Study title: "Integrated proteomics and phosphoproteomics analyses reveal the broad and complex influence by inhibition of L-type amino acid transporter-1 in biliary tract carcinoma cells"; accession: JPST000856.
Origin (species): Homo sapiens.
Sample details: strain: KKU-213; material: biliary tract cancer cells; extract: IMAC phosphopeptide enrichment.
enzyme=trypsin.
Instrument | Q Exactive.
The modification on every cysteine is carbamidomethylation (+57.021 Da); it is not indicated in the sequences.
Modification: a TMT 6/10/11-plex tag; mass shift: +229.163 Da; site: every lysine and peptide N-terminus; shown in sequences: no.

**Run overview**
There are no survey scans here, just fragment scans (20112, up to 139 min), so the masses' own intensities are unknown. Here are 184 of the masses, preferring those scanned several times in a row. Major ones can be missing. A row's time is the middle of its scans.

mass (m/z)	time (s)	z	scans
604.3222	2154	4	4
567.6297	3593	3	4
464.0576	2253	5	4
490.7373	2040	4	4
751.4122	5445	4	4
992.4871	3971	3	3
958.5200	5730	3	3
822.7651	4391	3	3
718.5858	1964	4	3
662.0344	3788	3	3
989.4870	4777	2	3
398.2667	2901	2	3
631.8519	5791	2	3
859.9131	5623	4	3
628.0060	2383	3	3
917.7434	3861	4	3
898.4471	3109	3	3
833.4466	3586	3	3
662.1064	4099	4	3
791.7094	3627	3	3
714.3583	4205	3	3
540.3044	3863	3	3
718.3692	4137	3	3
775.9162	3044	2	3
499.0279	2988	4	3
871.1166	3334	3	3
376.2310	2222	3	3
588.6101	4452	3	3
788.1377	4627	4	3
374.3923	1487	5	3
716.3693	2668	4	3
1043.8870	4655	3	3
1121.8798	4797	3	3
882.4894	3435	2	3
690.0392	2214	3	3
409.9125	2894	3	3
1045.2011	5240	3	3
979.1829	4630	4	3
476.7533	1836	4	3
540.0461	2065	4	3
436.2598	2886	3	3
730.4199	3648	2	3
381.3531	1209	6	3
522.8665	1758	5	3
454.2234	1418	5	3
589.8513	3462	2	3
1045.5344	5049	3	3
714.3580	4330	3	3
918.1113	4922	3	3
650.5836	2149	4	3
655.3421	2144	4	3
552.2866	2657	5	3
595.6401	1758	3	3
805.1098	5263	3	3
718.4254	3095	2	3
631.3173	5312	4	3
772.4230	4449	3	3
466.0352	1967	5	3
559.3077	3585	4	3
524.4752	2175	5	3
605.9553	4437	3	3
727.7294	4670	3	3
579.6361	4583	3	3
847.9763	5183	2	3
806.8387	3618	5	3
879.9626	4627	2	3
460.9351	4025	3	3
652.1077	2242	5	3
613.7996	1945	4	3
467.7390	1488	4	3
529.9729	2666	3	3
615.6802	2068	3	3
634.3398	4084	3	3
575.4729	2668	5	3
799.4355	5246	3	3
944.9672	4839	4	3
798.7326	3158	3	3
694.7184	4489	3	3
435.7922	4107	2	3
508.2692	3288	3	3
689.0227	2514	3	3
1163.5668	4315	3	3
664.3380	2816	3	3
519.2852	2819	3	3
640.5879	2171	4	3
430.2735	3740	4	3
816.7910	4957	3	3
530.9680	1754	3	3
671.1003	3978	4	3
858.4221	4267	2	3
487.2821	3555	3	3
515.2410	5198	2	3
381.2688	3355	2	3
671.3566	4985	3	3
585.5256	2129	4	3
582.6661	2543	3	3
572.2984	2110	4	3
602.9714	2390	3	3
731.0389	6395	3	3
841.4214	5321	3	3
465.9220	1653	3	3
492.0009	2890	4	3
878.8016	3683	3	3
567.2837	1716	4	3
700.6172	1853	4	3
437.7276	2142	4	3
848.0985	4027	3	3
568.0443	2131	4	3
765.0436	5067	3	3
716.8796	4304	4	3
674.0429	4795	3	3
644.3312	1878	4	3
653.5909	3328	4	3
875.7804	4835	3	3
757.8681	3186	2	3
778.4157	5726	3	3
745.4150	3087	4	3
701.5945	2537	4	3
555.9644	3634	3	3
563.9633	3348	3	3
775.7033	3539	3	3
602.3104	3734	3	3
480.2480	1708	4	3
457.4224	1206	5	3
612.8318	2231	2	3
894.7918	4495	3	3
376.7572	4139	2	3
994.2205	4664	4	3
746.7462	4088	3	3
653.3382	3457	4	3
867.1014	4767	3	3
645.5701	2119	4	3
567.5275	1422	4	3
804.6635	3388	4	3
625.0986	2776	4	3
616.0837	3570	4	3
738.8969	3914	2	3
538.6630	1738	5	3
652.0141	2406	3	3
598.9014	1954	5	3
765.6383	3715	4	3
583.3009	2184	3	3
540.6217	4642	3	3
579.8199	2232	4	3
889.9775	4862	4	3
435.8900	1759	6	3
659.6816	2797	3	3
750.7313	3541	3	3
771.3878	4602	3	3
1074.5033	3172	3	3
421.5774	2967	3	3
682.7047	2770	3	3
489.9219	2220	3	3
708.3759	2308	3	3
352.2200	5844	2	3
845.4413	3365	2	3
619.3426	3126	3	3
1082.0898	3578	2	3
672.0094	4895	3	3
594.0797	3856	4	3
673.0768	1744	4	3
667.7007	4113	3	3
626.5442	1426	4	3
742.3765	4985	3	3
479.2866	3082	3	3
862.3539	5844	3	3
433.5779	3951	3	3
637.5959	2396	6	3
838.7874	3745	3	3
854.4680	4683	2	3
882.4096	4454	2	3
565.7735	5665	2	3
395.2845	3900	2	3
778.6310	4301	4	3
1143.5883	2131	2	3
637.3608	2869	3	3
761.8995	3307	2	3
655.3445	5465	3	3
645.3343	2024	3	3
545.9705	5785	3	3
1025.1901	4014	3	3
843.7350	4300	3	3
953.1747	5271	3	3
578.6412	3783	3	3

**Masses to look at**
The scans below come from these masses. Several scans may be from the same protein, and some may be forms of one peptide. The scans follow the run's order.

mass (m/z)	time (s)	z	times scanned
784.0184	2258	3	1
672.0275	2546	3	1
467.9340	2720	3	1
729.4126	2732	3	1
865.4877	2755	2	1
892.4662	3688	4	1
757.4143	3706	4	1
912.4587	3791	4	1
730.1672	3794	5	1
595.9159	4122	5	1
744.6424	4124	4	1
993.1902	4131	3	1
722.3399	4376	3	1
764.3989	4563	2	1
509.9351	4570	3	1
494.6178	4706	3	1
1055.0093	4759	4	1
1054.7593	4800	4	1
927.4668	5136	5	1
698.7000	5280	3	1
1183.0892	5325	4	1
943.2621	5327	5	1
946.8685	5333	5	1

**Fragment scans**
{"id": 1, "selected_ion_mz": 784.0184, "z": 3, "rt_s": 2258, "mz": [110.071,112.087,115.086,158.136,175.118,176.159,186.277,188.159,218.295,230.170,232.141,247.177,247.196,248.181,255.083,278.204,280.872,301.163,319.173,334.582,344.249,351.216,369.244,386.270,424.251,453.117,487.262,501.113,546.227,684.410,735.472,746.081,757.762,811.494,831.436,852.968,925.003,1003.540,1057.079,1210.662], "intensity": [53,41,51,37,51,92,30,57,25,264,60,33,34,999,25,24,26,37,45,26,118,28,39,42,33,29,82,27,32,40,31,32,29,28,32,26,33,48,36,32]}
Top candidate: none found

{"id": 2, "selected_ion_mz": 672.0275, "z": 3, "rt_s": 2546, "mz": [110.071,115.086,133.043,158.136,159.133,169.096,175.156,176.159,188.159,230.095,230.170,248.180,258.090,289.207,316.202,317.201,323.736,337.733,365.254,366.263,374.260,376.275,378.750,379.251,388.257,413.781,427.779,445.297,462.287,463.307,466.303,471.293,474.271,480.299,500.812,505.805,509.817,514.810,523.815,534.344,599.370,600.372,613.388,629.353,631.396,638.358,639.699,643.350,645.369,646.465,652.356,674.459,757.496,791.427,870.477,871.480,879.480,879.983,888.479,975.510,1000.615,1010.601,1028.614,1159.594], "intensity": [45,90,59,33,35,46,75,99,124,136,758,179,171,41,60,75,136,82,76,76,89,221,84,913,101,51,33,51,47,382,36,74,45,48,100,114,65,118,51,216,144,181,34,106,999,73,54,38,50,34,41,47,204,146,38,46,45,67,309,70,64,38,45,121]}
Top candidate: SKT(+79.97)PSSPCPASK (confidence 99%)
From: Inner centromere protein (INCENP, Q9NQS7)
Fragment matches: 376.275 y1, 463.307 y2, 534.344 y3, 631.396 y4, 316.202 y4^2, 791.427 y5, 888.479 y6, 975.510 y7, 1159.594 y9, 317.201 b1, 674.459 b2, 337.733 b2^2, 445.297 y2-18, 613.388 y4-18, 757.496 b3-98, 379.251 b3-98^2, 427.779 b4-98^2, 471.293 b5-98^2, 1028.614 b6-98, 514.810 b6-98^2, 643.350 b8-98^2, 289.207 a1, 646.465 a2, 169.096 int PA, 230.095 int PC-28, 258.090 int PC, 133.043 imm C(cam), 230.170 intact tag

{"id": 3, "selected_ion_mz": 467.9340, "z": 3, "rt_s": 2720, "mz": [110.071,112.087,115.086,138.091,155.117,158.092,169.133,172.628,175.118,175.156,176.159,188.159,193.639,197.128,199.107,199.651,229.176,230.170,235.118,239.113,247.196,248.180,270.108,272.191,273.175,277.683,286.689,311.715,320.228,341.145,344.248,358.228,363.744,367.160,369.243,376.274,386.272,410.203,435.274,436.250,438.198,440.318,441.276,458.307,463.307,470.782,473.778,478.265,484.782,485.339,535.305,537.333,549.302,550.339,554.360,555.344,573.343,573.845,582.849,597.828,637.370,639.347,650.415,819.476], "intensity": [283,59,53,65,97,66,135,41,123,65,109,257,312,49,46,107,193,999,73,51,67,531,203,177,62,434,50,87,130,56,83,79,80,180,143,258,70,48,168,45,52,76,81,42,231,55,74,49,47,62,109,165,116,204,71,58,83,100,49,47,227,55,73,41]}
Top candidate: RVS(+79.97)ISSSK (confidence 95%)
From: PDZ domain-containing protein 2 (PDZD2, O15018)
Fragment matches: 376.274 y1, 463.307 y2, 550.339 y3, 637.370 y4, 386.272 b1, 193.639 b1^2, 485.339 b2, 819.476 y6-98, 554.360 b3-98, 277.683 b3-98^2, 435.274 prec-98^3, 112.087 imm R-17, 230.170 intact tag

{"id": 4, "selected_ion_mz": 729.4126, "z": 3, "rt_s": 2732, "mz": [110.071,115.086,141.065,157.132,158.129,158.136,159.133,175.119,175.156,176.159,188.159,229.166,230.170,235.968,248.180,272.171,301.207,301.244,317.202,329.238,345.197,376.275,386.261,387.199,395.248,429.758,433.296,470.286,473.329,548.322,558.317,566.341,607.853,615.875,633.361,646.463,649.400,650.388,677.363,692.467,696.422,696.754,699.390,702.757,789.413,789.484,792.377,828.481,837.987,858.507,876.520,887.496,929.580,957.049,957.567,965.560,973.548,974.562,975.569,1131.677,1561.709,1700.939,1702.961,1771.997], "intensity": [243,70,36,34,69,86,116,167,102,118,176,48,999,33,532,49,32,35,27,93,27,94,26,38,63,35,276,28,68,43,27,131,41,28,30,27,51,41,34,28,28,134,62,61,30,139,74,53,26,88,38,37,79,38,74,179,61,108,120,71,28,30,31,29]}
Top candidate: SKDS(+79.97)VPKEDGK (confidence 99%)
From: Zinc finger protein 609 (ZNF609, O15014)
Fragment matches: 376.275 y1, 433.296 y2, 548.322 y3, 677.363 y4, 1131.677 y6, 566.341 y6^2, 615.875 y7^2, 317.202 b1, 789.484 b3, 395.248 b3^2, 650.388 y8-98^2, 858.507 b4-98, 429.758 b4-98^2, 957.567 b5-98, 828.481 b9-98^2, 646.463 a2, 696.754 prec-98^3, 699.390 int PKED, 230.170 intact tag

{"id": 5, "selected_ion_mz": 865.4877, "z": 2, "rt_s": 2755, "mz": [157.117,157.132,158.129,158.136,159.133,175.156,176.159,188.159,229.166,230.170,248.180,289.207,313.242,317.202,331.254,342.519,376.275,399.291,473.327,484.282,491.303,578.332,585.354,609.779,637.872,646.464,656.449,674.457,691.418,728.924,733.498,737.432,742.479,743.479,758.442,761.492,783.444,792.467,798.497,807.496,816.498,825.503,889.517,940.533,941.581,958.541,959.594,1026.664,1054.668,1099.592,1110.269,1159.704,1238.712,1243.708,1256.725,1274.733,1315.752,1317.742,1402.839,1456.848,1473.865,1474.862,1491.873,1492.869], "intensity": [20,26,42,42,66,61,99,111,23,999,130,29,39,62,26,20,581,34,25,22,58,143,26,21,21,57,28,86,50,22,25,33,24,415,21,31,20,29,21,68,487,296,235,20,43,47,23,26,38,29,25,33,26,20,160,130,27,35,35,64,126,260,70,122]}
Top candidate: SKS(+79.97)PTISDK (confidence 99%)
From: Zinc finger protein 609 (ZNF609, O15014)
Fragment matches: 376.275 y1, 491.303 y2, 578.332 y3, 691.418 y4, 792.467 y5, 889.517 y6, 317.202 b1, 674.457 b2, 958.541 y7-98, 656.449 b2-18, 743.479 b3-98, 941.581 b5-98, 1054.668 b6-98, 1256.725 b8-98, 289.207 a1, 646.464 a2, 816.498 prec-98^2, 230.170 intact tag

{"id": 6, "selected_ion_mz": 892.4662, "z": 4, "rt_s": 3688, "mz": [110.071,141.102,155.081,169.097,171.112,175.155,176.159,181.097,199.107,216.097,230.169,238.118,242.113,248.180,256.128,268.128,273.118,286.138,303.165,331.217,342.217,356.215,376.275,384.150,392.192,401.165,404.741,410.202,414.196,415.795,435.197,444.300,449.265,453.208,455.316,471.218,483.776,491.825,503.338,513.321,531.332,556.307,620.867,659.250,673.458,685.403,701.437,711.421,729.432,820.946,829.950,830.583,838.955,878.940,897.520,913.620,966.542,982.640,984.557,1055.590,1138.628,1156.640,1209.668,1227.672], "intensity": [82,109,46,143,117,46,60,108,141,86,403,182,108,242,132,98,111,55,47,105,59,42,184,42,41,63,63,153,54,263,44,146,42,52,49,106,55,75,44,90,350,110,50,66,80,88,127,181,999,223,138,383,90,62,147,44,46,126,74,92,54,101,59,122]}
Top candidate: TLSPTPASATAPTSQGIPTSDEEST(+79.97)PKK (confidence 40%) / TLSPTPASATAPTSQGIPTS(+79.97)DEESTPKK (confidence 25%) / TLSPTPASATAPTSQGIPT(+79.97)SDEESTPKK (confidence 20%) / none of these (confidence 15%)
From: Inner centromere protein (INCENP, Q9NQS7)
Fragment matches, assuming the first: 376.275 y1, 830.583 y3, 415.795 y3^2, 878.940 y11^2, 331.217 b1, 444.300 b2, 531.332 b3, 729.432 b5, 897.520 b7, 984.557 b8, 1055.590 b9, 1156.640 b10, 1227.672 b11, 913.620 y4-98, 829.950 y11-98^2, 513.321 b3-18, 711.421 b5-18, 966.542 b8-18, 1138.628 b10-18, 1209.668 b11-18, 503.338 a3, 701.437 a5, 141.102 int PA-28, 169.097 int PA, 171.112 int GI, 181.097 int PT-18, 199.107 int PT, 216.097 int SQ, 238.118 int PAS-18, 256.128 int PAS, 268.128 int SPT-18, 273.118 int SQG, 286.138 int SPT, 401.165 int PTSD, 414.196 int PTSQ, 455.316 int PK, 471.218 int PTSQG, 659.250 int PTSDEE, 230.169 intact tag

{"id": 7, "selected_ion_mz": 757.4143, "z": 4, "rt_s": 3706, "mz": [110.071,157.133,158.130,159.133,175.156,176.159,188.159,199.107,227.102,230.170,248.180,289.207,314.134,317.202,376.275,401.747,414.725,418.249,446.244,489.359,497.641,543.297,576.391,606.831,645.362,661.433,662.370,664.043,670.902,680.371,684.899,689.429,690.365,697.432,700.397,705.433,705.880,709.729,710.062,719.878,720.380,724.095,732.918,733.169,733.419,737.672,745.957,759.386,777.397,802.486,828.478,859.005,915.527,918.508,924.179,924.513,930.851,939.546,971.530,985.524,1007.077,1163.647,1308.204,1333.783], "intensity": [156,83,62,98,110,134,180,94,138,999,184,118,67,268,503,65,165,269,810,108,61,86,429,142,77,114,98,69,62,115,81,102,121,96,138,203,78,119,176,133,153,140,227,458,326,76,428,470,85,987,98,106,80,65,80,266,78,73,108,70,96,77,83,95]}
Top candidate: SEPFSPS(+79.97)LRPEPPKHPESIK (confidence 60%) / SEPFS(+79.97)PSLRPEPPKHPESIK (confidence 40%)
From: Bromodomain-containing protein 4 (BRD4, O60885)
Fragment matches, assuming the first: 376.275 y1, 489.359 y2, 576.391 y3, 705.433 y4, 802.486 y5, 401.747 y5^2, 939.546 y6, 697.432 y8^2, 745.957 y9^2, 497.641 y9^3, 859.005 y11^2, 317.202 b1, 446.244 b2, 543.297 b3, 690.365 b4, 777.397 b5, 759.386 b5-18, 606.831 b9-98^2, 719.878 b11-98^2, 289.207 a1, 418.249 a2, 662.370 a4, 732.918 prec-98^4, 199.107 int EP-28, 227.102 int EP, 314.134 int PES, 689.429 int PPKH, 915.527 int PEPPKH, 110.071 imm H, 230.170 intact tag, 720.380 b11-98^2 M+1, 733.169 prec-98^4 M+1, 733.419 prec-98^4 M+2

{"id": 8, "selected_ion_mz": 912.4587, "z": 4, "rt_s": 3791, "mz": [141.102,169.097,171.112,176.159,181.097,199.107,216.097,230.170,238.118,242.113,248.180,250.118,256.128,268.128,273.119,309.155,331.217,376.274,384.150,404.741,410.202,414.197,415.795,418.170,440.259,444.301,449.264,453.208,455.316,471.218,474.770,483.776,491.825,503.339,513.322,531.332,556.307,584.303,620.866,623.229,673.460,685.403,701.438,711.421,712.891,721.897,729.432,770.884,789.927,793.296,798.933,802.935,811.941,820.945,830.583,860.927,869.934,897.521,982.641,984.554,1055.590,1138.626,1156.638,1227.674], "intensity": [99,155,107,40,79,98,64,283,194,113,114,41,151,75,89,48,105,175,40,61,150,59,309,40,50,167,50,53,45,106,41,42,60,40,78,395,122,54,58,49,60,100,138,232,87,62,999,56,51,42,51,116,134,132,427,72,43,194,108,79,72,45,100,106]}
Top candidate: TLSPTPASATAPTSQGIPTS(+79.97)DEEST(+79.97)PKK (confidence 35%) / TLSPTPASATAPTSQGIPTSDEES(+79.97)T(+79.97)PKK (confidence 30%) / TLSPTPASATAPTSQGIPTS(+79.97)DEES(+79.97)TPKK (confidence 15%) / none of these (confidence 20%)
From: Inner centromere protein (INCENP, Q9NQS7), if the peptide is right
Fragment matches, assuming the first: 376.274 y1, 830.583 y3, 415.795 y3^2, 331.217 b1, 444.301 b2, 531.332 b3, 729.432 b5, 897.521 b7, 984.554 b8, 1055.590 b9, 1156.638 b10, 1227.674 b11, 770.884 y9-98^2, 869.934 y11-98^2, 513.322 b3-18, 711.421 b5-18, 1138.626 b10-18, 503.339 a3, 701.438 a5, 141.102 int PA-28, 169.097 int PA, 171.112 int GI, 181.097 int PT-18, 199.107 int PT, 216.097 int SQ, 238.118 int PAS-18, 256.128 int PAS, 273.119 int SQG, 414.197 int PTSQ, 455.316 int PK, 471.218 int PTSQG, 584.303 int PTSQGI, 230.170 intact tag

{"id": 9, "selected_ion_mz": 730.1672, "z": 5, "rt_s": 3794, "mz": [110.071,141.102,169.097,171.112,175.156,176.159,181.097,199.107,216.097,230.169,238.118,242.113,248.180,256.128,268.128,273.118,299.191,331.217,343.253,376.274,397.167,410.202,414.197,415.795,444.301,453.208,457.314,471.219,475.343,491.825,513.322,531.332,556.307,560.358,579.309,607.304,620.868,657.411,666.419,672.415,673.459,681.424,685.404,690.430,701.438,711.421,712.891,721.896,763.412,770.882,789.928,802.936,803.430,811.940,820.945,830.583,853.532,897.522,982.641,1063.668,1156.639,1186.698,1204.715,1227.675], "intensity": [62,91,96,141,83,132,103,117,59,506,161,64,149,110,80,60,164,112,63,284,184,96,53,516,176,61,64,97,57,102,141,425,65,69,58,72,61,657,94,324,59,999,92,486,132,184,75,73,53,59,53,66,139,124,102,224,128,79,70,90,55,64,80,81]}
Top candidate: TLSPTPASATAPTSQGIPTSDEES(+79.97)T(+79.97)PKK (confidence 50%) / TLSPTPASATAPTSQGIPTS(+79.97)DEEST(+79.97)PKK (confidence 30%) / none of these (confidence 20%)
From: Inner centromere protein (INCENP, Q9NQS7), if the peptide is right
Fragment matches, assuming the first: 376.274 y1, 830.583 y3, 415.795 y3^2, 331.217 b1, 444.301 b2, 531.332 b3, 897.522 b7, 1156.639 b10, 1227.675 b11, 457.314 y4-98^2, 770.882 y9-98^2, 513.322 b3-18, 711.421 b5-18, 238.118 int PAS-18, 256.128 int PAS, 273.118 int SQG, 414.197 int PTSQ, 471.219 int PTSQG, 230.169 intact tag

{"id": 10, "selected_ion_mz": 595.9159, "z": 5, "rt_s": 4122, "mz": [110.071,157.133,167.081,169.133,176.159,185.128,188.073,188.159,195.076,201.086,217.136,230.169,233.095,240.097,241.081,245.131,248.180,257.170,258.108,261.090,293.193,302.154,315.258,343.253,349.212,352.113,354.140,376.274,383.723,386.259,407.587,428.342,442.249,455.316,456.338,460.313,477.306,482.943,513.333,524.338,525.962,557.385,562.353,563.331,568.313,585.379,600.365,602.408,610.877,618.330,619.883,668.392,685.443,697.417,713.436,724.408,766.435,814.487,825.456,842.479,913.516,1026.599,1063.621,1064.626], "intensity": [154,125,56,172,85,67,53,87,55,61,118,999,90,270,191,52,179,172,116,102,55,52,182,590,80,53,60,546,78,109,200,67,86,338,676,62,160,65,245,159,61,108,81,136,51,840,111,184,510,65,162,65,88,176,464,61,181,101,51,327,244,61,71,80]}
Top candidate: LLEQEALMEQQDPKS(+79.97)PSHK (confidence 99%)
From: Formin-like protein 2 (FMNL2, Q96PY5)
Fragment matches: 376.274 y1, 513.333 y2, 257.170 y2^2, 600.365 y3, 697.417 y4, 349.212 y4^2, 343.253 b1, 456.338 b2, 585.379 b3, 713.436 b4, 842.479 b5, 913.516 b6, 1026.599 b7, 766.435 y5-98, 383.723 y5-98^2, 562.353 y6-98^2, 610.877 y7-98^2, 668.392 y8-98^2, 825.456 b5-17, 315.258 a1, 428.342 a2, 557.385 a3, 685.443 a4, 814.487 a5, 157.133 int AL-28, 185.128 int AL, 201.086 int EA, 217.136 int LM-28, 233.095 int ME-28, 240.097 int EQ-18, 245.131 int LM, 258.108 int EQ, 261.090 int ME, 455.316 int PK, 110.071 imm H, 230.169 intact tag

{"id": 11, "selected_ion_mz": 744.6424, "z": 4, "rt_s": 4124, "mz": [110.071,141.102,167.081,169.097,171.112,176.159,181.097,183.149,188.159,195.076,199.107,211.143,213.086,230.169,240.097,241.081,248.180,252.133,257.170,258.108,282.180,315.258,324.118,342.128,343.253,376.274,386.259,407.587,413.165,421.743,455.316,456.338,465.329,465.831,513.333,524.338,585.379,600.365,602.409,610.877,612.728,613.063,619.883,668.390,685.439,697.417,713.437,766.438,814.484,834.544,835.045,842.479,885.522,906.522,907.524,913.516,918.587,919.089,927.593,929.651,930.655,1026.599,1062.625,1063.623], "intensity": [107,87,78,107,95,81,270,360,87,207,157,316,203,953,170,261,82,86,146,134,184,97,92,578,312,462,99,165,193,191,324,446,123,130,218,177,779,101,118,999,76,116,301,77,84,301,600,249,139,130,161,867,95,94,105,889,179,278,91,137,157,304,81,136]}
The same neutral mass as scan 10, at another charge and at about the same time. Recurring here: scan 10's b5, b6, b7, y1, y2, y2^2, y3 and y4.
Top candidate: LLEQEALMEQQDPKS(+79.97)PSHK (confidence 99%)
From: Formin-like protein 2 (FMNL2, Q96PY5)
Fragment matches: 376.274 y1, 513.333 y2, 257.170 y2^2, 600.365 y3, 697.417 y4, 343.253 b1, 456.338 b2, 585.379 b3, 713.437 b4, 842.479 b5, 913.516 b6, 1026.599 b7, 766.438 y5-98, 610.877 y7-98^2, 668.390 y8-98^2, 315.258 a1, 685.439 a4, 814.484 a5, 885.522 a6, 213.086 int DP, 240.097 int EQ-18, 258.108 int EQ, 455.316 int PK, 110.071 imm H, 230.169 intact tag

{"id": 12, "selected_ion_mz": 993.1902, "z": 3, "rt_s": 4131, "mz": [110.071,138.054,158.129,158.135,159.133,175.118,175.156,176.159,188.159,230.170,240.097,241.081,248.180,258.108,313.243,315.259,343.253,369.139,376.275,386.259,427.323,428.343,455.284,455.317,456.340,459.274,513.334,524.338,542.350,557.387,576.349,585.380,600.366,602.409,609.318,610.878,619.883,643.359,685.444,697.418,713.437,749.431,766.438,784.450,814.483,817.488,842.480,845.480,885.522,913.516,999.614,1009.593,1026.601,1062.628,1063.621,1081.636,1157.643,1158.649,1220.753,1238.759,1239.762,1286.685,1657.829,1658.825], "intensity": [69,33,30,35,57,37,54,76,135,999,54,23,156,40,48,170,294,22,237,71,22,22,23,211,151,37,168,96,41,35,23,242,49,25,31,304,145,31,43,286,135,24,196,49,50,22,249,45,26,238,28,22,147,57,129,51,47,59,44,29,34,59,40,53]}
Top candidate: LLEQEALMEQQDPKS(+79.97)PSHK as its M+2 isotope (confidence 95%)
From: Formin-like protein 2 (FMNL2, Q96PY5)
Fragment matches: 376.275 y1, 513.334 y2, 600.366 y3, 697.418 y4, 343.253 b1, 456.340 b2, 585.380 b3, 713.437 b4, 842.480 b5, 913.516 b6, 1026.601 b7, 1157.643 b8, 1286.685 b9, 1657.829 b12, 766.438 y5-98, 1220.753 y7-98, 610.878 y7-98^2, 315.259 a1, 428.343 a2, 557.387 a3, 685.444 a4, 814.483 a5, 885.522 a6, 240.097 int EQ-18, 258.108 int EQ, 427.323 int PK-28, 455.317 int PK, 110.071 imm H, 230.170 intact tag, 1158.649 b8 M+1, 1658.825 b12 M+1

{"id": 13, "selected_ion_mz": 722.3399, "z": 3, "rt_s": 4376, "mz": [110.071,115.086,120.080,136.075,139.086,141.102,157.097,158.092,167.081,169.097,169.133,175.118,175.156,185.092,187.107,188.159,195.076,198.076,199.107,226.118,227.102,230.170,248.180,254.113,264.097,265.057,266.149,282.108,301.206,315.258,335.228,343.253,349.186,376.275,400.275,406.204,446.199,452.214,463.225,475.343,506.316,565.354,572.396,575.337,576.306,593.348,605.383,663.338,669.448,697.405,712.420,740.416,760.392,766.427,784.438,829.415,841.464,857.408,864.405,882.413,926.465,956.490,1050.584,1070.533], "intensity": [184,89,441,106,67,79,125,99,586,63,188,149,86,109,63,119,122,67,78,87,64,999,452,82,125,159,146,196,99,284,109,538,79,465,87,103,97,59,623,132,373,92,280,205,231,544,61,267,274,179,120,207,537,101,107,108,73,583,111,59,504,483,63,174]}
Top candidate: IYSFTDNAPS(+79.97)PSIGGSSR (confidence 99%)
From: Zinc finger protein 609 (ZNF609, O15014)
Fragment matches: 175.118 y1, 349.186 y3, 406.204 y4, 463.225 y5, 576.306 y6, 663.338 y7, 760.392 y8, 343.253 b1, 506.316 b2, 593.348 b3, 740.416 b4, 841.464 b5, 956.490 b6, 1070.533 b7, 158.092 y1-17, 446.199 y5-17, 829.415 y9-98, 926.465 y10-98, 575.337 b3-18, 315.258 a1, 565.354 a3, 712.420 a4, 141.102 int AP-28, 157.097 int PS-28, 167.081 int PS-18, 169.097 int AP, 185.092 int PS, 265.057 int PS(+79.97), 120.080 imm F, 136.075 imm Y, 230.170 intact tag

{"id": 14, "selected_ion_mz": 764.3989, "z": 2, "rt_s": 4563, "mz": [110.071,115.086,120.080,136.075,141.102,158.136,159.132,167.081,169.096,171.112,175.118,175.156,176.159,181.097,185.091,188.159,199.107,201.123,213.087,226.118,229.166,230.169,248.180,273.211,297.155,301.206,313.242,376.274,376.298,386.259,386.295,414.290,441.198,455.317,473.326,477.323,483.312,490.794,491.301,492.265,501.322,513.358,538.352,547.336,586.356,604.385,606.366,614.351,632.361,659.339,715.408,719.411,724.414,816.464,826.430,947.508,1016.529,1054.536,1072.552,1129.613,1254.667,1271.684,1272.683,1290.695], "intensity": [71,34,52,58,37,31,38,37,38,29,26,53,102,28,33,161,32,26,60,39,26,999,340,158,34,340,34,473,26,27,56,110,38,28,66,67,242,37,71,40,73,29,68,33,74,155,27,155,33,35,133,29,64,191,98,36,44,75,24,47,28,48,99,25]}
Top candidate: ALS(+79.97)MPDLDK (confidence 99%)
From: PDZ domain-containing protein 2 (PDZD2, O15018)
Fragment matches: 376.274 y1, 491.301 y2, 604.385 y3, 719.411 y4, 816.464 y5, 947.508 y6, 301.206 b1, 414.290 b2, 1016.529 y7-98, 1129.613 y8-98, 483.312 b3-98, 614.351 b4-98, 826.430 b6-98, 1054.536 b8-98, 273.211 a1, 386.295 a2, 715.408 prec-98^2, 185.091 int PD-28, 213.087 int PD, 441.198 int PDLD, 230.169 intact tag

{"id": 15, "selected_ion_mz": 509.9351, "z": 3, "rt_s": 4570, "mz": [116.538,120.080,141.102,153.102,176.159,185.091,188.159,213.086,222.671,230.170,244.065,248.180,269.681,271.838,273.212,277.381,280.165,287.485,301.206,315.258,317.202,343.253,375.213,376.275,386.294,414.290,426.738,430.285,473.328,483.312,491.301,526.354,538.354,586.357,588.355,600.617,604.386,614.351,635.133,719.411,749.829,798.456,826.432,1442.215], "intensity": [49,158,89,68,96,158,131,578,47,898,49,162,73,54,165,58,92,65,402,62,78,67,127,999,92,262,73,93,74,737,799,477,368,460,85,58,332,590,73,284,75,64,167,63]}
The same neutral mass as scan 14, at another charge and at about the same time. Shared peaks include that scan's b1, b2, y1, y2, y3 and y4.
Top candidate: ALS(+79.97)MPDLDK (confidence 99%)
From: PDZ domain-containing protein 2 (PDZD2, O15018)
Fragment matches: 376.275 y1, 491.301 y2, 604.386 y3, 719.411 y4, 301.206 b1, 414.290 b2, 798.456 y5-18, 483.312 b3-98, 614.351 b4-98, 826.432 b6-98, 273.212 a1, 386.294 a2, 185.091 int PD-28, 213.086 int PD, 230.170 intact tag

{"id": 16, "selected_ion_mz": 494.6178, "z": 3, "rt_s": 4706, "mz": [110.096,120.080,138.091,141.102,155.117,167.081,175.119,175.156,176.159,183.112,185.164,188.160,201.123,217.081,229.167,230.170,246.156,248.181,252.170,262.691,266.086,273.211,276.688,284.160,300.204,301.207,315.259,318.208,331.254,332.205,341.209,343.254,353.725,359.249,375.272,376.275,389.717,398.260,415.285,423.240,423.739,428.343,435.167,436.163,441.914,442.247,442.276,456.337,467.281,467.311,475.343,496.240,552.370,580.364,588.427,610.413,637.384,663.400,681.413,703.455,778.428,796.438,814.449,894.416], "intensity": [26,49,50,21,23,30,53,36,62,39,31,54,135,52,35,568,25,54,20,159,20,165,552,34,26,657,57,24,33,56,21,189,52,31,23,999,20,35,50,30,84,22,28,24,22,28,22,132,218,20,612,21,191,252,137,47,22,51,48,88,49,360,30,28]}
Top candidate: APS(+79.97)LTDLVK (confidence 95%)
From: Zinc finger protein 609 (ZNF609, O15014)
Fragment matches: 376.275 y1, 475.343 y2, 588.427 y3, 703.455 y4, 301.207 b1, 398.260 b2, 894.416 b6, 359.249 y1-17, 467.281 b3-98, 580.364 b4-98, 681.413 b5-98, 796.438 b6-98, 273.211 a1, 217.081 int TD, 230.170 intact tag

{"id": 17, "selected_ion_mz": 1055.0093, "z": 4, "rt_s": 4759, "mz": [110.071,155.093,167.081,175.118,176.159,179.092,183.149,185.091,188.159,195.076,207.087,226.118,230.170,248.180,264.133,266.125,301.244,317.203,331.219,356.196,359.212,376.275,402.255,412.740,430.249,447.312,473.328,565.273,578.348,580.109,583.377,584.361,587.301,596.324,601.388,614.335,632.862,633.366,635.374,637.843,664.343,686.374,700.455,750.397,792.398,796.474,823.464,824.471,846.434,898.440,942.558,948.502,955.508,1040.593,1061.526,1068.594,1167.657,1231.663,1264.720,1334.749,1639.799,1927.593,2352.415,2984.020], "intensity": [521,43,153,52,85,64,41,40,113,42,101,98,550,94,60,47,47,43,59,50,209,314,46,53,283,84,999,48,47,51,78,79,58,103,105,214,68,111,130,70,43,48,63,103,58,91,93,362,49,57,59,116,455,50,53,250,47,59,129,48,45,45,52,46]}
Top candidate: EAPSPLMIHS(+79.97)PQMSQFQSLTHQS(+79.97)PPQQNVQPK as its M+1 isotope (confidence 50%) / EAPSPLMIHS(+79.97)PQMS(+79.97)QFQSLTHQSPPQQNVQPK as its M+1 isotope (confidence 15%) / EAPSPLMIHS(+79.97)PQMSQFQS(+79.97)LTHQSPPQQNVQPK as its M+1 isotope (confidence 15%) / EAPSPLMIHS(+79.97)PQMSQFQSLT(+79.97)HQSPPQQNVQPK as its M+1 isotope (confidence 10%)
From: Bromodomain-containing protein 4 (BRD4, O60885)
Fragment matches, assuming the first: 376.275 y1, 473.328 y2, 601.388 y3, 700.455 y4, 942.558 y6, 1167.657 y8, 1264.720 y9, 632.862 y9^2, 359.212 b1, 430.249 b2, 614.335 b4, 824.471 b6, 955.508 b7, 1068.594 b8, 583.377 y3-18, 584.361 y3-17, 596.324 b4-18, 637.843 b10-98^2, 750.397 b12-98^2, 331.219 a1, 402.255 a2, 796.474 a6, 1040.593 a8, 167.081 int PS-18, 185.091 int PS, 226.118 int PQ, 266.125 int HQ, 565.273 int PPQQN, 664.343 int PPQQNV, 110.071 imm H, 230.170 intact tag, 633.366 y9^2 M+1

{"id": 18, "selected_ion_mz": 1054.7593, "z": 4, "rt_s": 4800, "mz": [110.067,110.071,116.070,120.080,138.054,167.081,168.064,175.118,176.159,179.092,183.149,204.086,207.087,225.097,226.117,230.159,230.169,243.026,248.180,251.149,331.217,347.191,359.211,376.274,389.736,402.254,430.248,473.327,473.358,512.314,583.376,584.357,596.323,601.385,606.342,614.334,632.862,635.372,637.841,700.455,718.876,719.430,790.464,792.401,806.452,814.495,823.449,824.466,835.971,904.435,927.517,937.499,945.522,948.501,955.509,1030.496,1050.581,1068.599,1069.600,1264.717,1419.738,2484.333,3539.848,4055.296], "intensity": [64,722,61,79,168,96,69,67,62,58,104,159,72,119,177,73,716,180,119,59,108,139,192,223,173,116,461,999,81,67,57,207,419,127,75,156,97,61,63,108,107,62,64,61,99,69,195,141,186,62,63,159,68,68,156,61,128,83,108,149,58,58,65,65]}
Top candidate: EAPSPLMIHS(+79.97)PQMSQFQSLTHQS(+79.97)PPQQNVQPK (confidence 45%) / EAPSPLMIHS(+79.97)PQMS(+79.97)QFQSLTHQSPPQQNVQPK (confidence 15%) / EAPSPLMIHS(+79.97)PQMSQFQS(+79.97)LTHQSPPQQNVQPK (confidence 15%) / EAPSPLMIHS(+79.97)PQMSQFQSLT(+79.97)HQSPPQQNVQPK (confidence 10%)
From: Bromodomain-containing protein 4 (BRD4, O60885)
Fragment matches, assuming the first: 376.274 y1, 473.327 y2, 601.385 y3, 700.455 y4, 814.495 y5, 1264.717 y9, 632.862 y9^2, 359.211 b1, 430.248 b2, 614.334 b4, 824.466 b6, 955.509 b7, 1068.599 b8, 583.376 y3-18, 584.357 y3-17, 596.323 b4-18, 806.452 b6-18, 937.499 b7-18, 1050.581 b8-18, 637.841 b10-98^2, 331.217 a1, 402.254 a2, 927.517 a7, 226.117 int PQ, 251.149 int IH, 110.071 imm H, 120.080 imm F, 230.169 intact tag, 1069.600 b8 M+1

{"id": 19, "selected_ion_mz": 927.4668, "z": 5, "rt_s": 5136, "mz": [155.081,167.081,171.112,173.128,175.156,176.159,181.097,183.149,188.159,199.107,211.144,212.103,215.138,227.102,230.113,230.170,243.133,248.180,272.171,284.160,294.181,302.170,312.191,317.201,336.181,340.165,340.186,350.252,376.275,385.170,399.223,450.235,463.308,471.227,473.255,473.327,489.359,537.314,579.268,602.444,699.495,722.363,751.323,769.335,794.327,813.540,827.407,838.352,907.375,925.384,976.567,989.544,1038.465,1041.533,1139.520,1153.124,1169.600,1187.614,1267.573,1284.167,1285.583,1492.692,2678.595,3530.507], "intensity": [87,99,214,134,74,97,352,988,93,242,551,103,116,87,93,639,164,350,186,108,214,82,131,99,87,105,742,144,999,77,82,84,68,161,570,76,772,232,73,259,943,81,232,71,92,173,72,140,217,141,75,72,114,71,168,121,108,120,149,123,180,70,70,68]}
Top candidate: SSS(+79.97)PTSSLTQPIEMPTLSSSPTEERPTVGPGQQDNPLLK as its M+1 isotope (confidence 65%) / SS(+79.97)SPTSSLTQPIEMPTLSSSPTEERPTVGPGQQDNPLLK as its M+1 isotope (confidence 20%) / none of these (confidence 15%)
From: Lysine-specific demethylase 3B (KDM3B, Q7LBC6)
Fragment matches, assuming the first: 376.275 y1, 489.359 y2, 602.444 y3, 699.495 y4, 350.252 y4^2, 813.540 y5, 989.544 y16^2, 1153.124 y19^2, 317.201 b1, 769.335 b5, 1285.583 b10, 473.255 b3-98, 751.323 b5-18, 838.352 b6-18, 925.384 b7-18, 1038.465 b8-18, 1139.520 b9-18, 1187.614 b10-98, 1267.573 b10-18, 155.081 int GP, 171.112 int PT-28, 181.097 int PT-18, 183.149 int PI-28, 199.107 int PT, 211.144 int PI, 212.103 int NP, 215.138 int LT, 230.113 int TQ, 243.133 int IE, 284.160 int SLT-18, 294.181 int PTL-18, 302.170 int SLT, 312.191 int PTL, 340.186 int PIE, 399.223 int PTLS, 471.227 int PIEM, 230.170 intact tag

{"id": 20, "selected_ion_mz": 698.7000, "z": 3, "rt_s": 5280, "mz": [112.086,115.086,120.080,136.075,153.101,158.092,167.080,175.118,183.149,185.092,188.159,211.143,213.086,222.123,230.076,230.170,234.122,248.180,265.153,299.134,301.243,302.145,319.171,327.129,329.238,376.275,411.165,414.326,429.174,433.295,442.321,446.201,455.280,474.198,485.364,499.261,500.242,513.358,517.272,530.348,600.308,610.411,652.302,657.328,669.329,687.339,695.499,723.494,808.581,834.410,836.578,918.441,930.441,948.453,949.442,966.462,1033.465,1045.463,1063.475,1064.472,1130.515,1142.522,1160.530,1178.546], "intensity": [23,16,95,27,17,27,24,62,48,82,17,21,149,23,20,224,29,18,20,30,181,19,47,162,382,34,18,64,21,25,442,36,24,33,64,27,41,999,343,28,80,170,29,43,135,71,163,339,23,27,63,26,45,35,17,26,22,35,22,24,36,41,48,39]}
Top candidate: VLAPILPDNFST(+79.97)PTGSR (confidence 95%)
From: Inner centromere protein (INCENP, Q9NQS7)
Fragment matches: 175.118 y1, 319.171 y3, 517.272 y5, 329.238 b1, 442.321 b2, 513.358 b3, 610.411 b4, 723.494 b5, 836.578 b6, 158.092 y1-17, 302.145 y3-17, 499.261 y5-18, 500.242 y5-17, 600.308 y6-98, 687.339 y7-98, 834.410 y8-98, 948.453 y9-98, 1063.475 y10-98, 1160.530 y11-98, 301.243 a1, 414.326 a2, 485.364 a3, 695.499 a5, 808.581 a6, 183.149 int PI-28, 185.092 int PD-28, 211.143 int PI, 213.086 int PD, 230.076 int DN, 327.129 int PDN, 474.198 int PDNF, 112.086 imm R-17, 120.080 imm F, 230.170 intact tag, 1064.472 y10-98 M+1

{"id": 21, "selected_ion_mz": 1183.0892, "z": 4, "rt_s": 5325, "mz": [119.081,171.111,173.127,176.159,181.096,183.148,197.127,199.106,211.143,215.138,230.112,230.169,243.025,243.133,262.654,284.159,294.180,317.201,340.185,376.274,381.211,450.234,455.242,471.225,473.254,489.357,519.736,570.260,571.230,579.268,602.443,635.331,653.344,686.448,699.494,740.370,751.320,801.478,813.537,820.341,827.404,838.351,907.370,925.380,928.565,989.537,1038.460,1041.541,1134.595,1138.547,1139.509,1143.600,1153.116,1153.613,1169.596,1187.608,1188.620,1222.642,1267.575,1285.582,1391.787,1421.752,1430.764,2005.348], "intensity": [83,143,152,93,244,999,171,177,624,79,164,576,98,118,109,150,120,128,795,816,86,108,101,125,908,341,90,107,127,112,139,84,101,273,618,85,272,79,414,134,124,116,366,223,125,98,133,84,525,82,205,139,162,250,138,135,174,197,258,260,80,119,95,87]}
Top candidate: SSS(+79.97)PT(+79.97)SSLTQPIEM(+15.99)PTLSSSPTEERPTVGPGQQDNPLLK as its M+1 isotope (confidence 35%) / SSS(+79.97)PTS(+79.97)SLTQPIEM(+15.99)PTLSSSPTEERPTVGPGQQDNPLLK as its M+1 isotope (confidence 15%) / SS(+79.97)SPT(+79.97)SSLTQPIEM(+15.99)PTLSSSPTEERPTVGPGQQDNPLLK as its M+1 isotope (confidence 10%) / SSS(+79.97)PTSS(+79.97)LTQPIEM(+15.99)PTLSSSPTEERPTVGPGQQDNPLLK as its M+1 isotope (confidence 10%) / none of these (confidence 30%)
From: Lysine-specific demethylase 3B (KDM3B, Q7LBC6), if the peptide is right
Fragment matches, assuming the first: 376.274 y1, 489.357 y2, 602.443 y3, 699.494 y4, 813.537 y5, 928.565 y6, 989.537 y16^2, 1153.116 y19^2, 317.201 b1, 571.230 b3, 473.254 b3-98, 751.320 b5-98, 838.351 b6-98, 925.380 b7-98, 1038.460 b8-98, 1139.509 b9-98, 1267.575 b10-98, 340.185 int PIE, 230.169 intact tag, 1153.613 y19^2 M+1

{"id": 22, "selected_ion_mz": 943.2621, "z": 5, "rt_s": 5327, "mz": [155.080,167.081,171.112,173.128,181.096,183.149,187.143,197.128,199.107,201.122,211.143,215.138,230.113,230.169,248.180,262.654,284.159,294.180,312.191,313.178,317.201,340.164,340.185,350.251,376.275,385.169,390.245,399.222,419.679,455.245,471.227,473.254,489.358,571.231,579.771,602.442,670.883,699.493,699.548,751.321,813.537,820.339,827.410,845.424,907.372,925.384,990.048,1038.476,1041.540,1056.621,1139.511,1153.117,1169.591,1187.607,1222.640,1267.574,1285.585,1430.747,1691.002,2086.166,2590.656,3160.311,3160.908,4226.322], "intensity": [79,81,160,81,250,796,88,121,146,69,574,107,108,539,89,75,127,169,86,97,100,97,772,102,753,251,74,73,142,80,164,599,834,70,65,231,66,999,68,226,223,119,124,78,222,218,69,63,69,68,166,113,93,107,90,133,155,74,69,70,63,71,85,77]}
Top candidate: SSS(+79.97)PTSSLTQPIEMPTLSSS(+79.97)PTEERPTVGPGQQDNPLLK (confidence 35%) / SS(+79.97)SPTSSLTQPIEMPTLSSS(+79.97)PTEERPTVGPGQQDNPLLK (confidence 10%) / SSS(+79.97)PTSSLTQPIEMPTLS(+79.97)SSPTEERPTVGPGQQDNPLLK (confidence 10%) / SSS(+79.97)PTSSLTQPIEMPTLSS(+79.97)SPTEERPTVGPGQQDNPLLK (confidence 10%) / none of these (confidence 35%)
From: Lysine-specific demethylase 3B (KDM3B, Q7LBC6), if the peptide is right
Fragment matches, assuming the first: 376.275 y1, 489.358 y2, 602.442 y3, 699.493 y4, 350.251 y4^2, 813.537 y5, 1056.621 y7, 1153.117 y19^2, 317.201 b1, 571.231 b3, 1285.585 b10, 473.254 b3-98, 751.321 b5-18, 845.424 b7-98, 925.384 b7-18, 1038.476 b8-18, 1139.511 b9-18, 1187.607 b10-98, 1267.574 b10-18, 155.080 int GP, 171.112 int PT-28, 173.128 int SL-28, 181.096 int PT-18, 183.149 int PI-28, 187.143 int LT-28, 197.128 int LT-18, 199.107 int PT, 201.122 int SL, 211.143 int PI, 215.138 int LT, 230.113 int TQ, 294.180 int PTL-18, 312.191 int PTL, 340.185 int PIE, 399.222 int PTLS, 471.227 int PIEM, 230.169 intact tag

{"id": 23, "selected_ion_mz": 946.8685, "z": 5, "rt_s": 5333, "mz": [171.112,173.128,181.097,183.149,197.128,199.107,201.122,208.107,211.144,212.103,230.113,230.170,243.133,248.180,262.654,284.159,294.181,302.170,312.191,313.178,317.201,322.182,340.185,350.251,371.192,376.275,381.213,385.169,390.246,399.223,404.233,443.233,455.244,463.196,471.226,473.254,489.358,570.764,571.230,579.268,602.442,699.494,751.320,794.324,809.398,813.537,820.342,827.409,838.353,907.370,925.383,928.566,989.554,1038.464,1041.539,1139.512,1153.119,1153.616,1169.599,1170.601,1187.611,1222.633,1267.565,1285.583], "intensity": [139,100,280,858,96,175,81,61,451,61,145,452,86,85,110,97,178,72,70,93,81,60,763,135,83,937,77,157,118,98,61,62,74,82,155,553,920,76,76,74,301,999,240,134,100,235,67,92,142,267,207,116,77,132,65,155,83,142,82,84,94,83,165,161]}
Top candidate: SSS(+79.97)PTS(+79.97)SLTQPIEM(+15.99)PTLSSSPTEERPTVGPGQQDNPLLK as its M+2 isotope (confidence 30%) / SSS(+79.97)PT(+79.97)SSLTQPIEM(+15.99)PTLSSSPTEERPTVGPGQQDNPLLK as its M+2 isotope (confidence 20%) / SSS(+79.97)PTSSLTQPIEM(+15.99)PTLSSS(+79.97)PTEERPTVGPGQQDNPLLK as its M+2 isotope (confidence 15%) / SSS(+79.97)PTSS(+79.97)LTQPIEM(+15.99)PTLSSSPTEERPTVGPGQQDNPLLK as its M+2 isotope (confidence 15%) / none of these (confidence 20%)
From: Lysine-specific demethylase 3B (KDM3B, Q7LBC6), if the peptide is right
Fragment matches, assuming the first: 376.275 y1, 489.358 y2, 602.442 y3, 699.494 y4, 350.251 y4^2, 813.537 y5, 928.566 y6, 989.554 y16^2, 1153.119 y19^2, 317.201 b1, 404.233 b2, 571.230 b3, 473.254 b3-98, 751.320 b5-18, 838.353 b6-98, 925.383 b7-98, 1038.464 b8-98, 1139.512 b9-98, 1267.565 b10-98, 171.112 int PT-28, 173.128 int SL-28, 181.097 int PT-18, 183.149 int PI-28, 199.107 int PT, 201.122 int SL, 211.144 int PI, 212.103 int NP, 230.113 int TQ, 243.133 int IE, 284.159 int SLT-18, 294.181 int PTL-18, 302.170 int SLT, 312.191 int PTL, 340.185 int PIE, 399.223 int PTLS, 230.170 intact tag, 1153.616 y19^2 M+1

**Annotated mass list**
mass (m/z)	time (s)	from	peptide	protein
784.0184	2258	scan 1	unknown	-
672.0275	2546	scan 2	SKT(+79.97)PSSPCPASK	INCENP
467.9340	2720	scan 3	RVS(+79.97)ISSSK	PDZD2
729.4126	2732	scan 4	SKDS(+79.97)VPKEDGK	ZNF609
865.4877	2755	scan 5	SKS(+79.97)PTISDK	ZNF609
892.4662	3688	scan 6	TLSPTPASATAPTSQGIPTSDEEST(+79.97)PKK (site uncertain)	INCENP
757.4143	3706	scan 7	SEPFSPS(+79.97)LRPEPPKHPESIK (site uncertain)	BRD4
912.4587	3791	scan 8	TLSPTPASATAPTSQGIPTS(+79.97)DEEST(+79.97)PKK (only a guess)	INCENP, if the peptide is right
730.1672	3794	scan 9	TLSPTPASATAPTSQGIPTSDEES(+79.97)T(+79.97)PKK (only a guess)	INCENP, if the peptide is right
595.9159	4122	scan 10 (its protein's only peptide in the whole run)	LLEQEALMEQQDPKS(+79.97)PSHK	FMNL2 (rests on one peptide)
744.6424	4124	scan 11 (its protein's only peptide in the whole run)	LLEQEALMEQQDPKS(+79.97)PSHK	FMNL2 (rests on one peptide)
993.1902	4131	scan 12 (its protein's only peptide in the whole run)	LLEQEALMEQQDPKS(+79.97)PSHK as its M+2 isotope	FMNL2 (rests on one peptide)
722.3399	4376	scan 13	IYSFTDNAPS(+79.97)PSIGGSSR	ZNF609
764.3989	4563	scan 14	ALS(+79.97)MPDLDK	PDZD2
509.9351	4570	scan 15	ALS(+79.97)MPDLDK	PDZD2
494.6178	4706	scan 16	APS(+79.97)LTDLVK	ZNF609
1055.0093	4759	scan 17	EAPSPLMIHS(+79.97)PQMSQFQSLTHQS(+79.97)PPQQNVQPK as its M+1 isotope (site uncertain)	BRD4
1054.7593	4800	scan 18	EAPSPLMIHS(+79.97)PQMSQFQSLTHQS(+79.97)PPQQNVQPK (site uncertain)	BRD4
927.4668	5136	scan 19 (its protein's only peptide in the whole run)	SSS(+79.97)PTSSLTQPIEMPTLSSSPTEERPTVGPGQQDNPLLK as its M+1 isotope (site uncertain)	KDM3B (rests on one peptide)
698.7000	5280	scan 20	VLAPILPDNFST(+79.97)PTGSR	INCENP
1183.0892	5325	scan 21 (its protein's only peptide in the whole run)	SSS(+79.97)PT(+79.97)SSLTQPIEM(+15.99)PTLSSSPTEERPTVGPGQQDNPLLK as its M+1 isotope (only a guess)	KDM3B, if the peptide is right (rests on one peptide)
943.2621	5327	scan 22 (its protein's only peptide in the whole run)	SSS(+79.97)PTSSLTQPIEMPTLSSS(+79.97)PTEERPTVGPGQQDNPLLK (only a guess)	KDM3B, if the peptide is right (rests on one peptide)
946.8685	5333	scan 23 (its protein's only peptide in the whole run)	SSS(+79.97)PTS(+79.97)SLTQPIEM(+15.99)PTLSSSPTEERPTVGPGQQDNPLLK as its M+2 isotope (only a guess)	KDM3B, if the peptide is right (rests on one peptide)

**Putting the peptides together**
- Scans 2, 6 and 20: 3 peptides of Inner centromere protein (INCENP, Q9NQS7). These scans cover residues 195-222, 281-297 and 476-487 of its 918 residues. Scans 8 and 9 may belong here too.
- Scans 3, 14 and 15: 2 peptides of PDZ domain-containing protein 2 (PDZD2, O15018). These scans cover residues 1003-1010 and 2487-2495 of its 2839 residues.
- Scans 4, 5, 13 and 16: 4 peptides of Zinc finger protein 609 (ZNF609, O15014). These scans cover residues 795-812, 1053-1061, 1174-1184 and 1311-1319 of its 1411 residues.
- Scans 7, 17 and 18: 2 peptides of Bromodomain-containing protein 4 (BRD4, O60885). These scans cover residues 1061-1092 and 1122-1141 of its 1362 residues.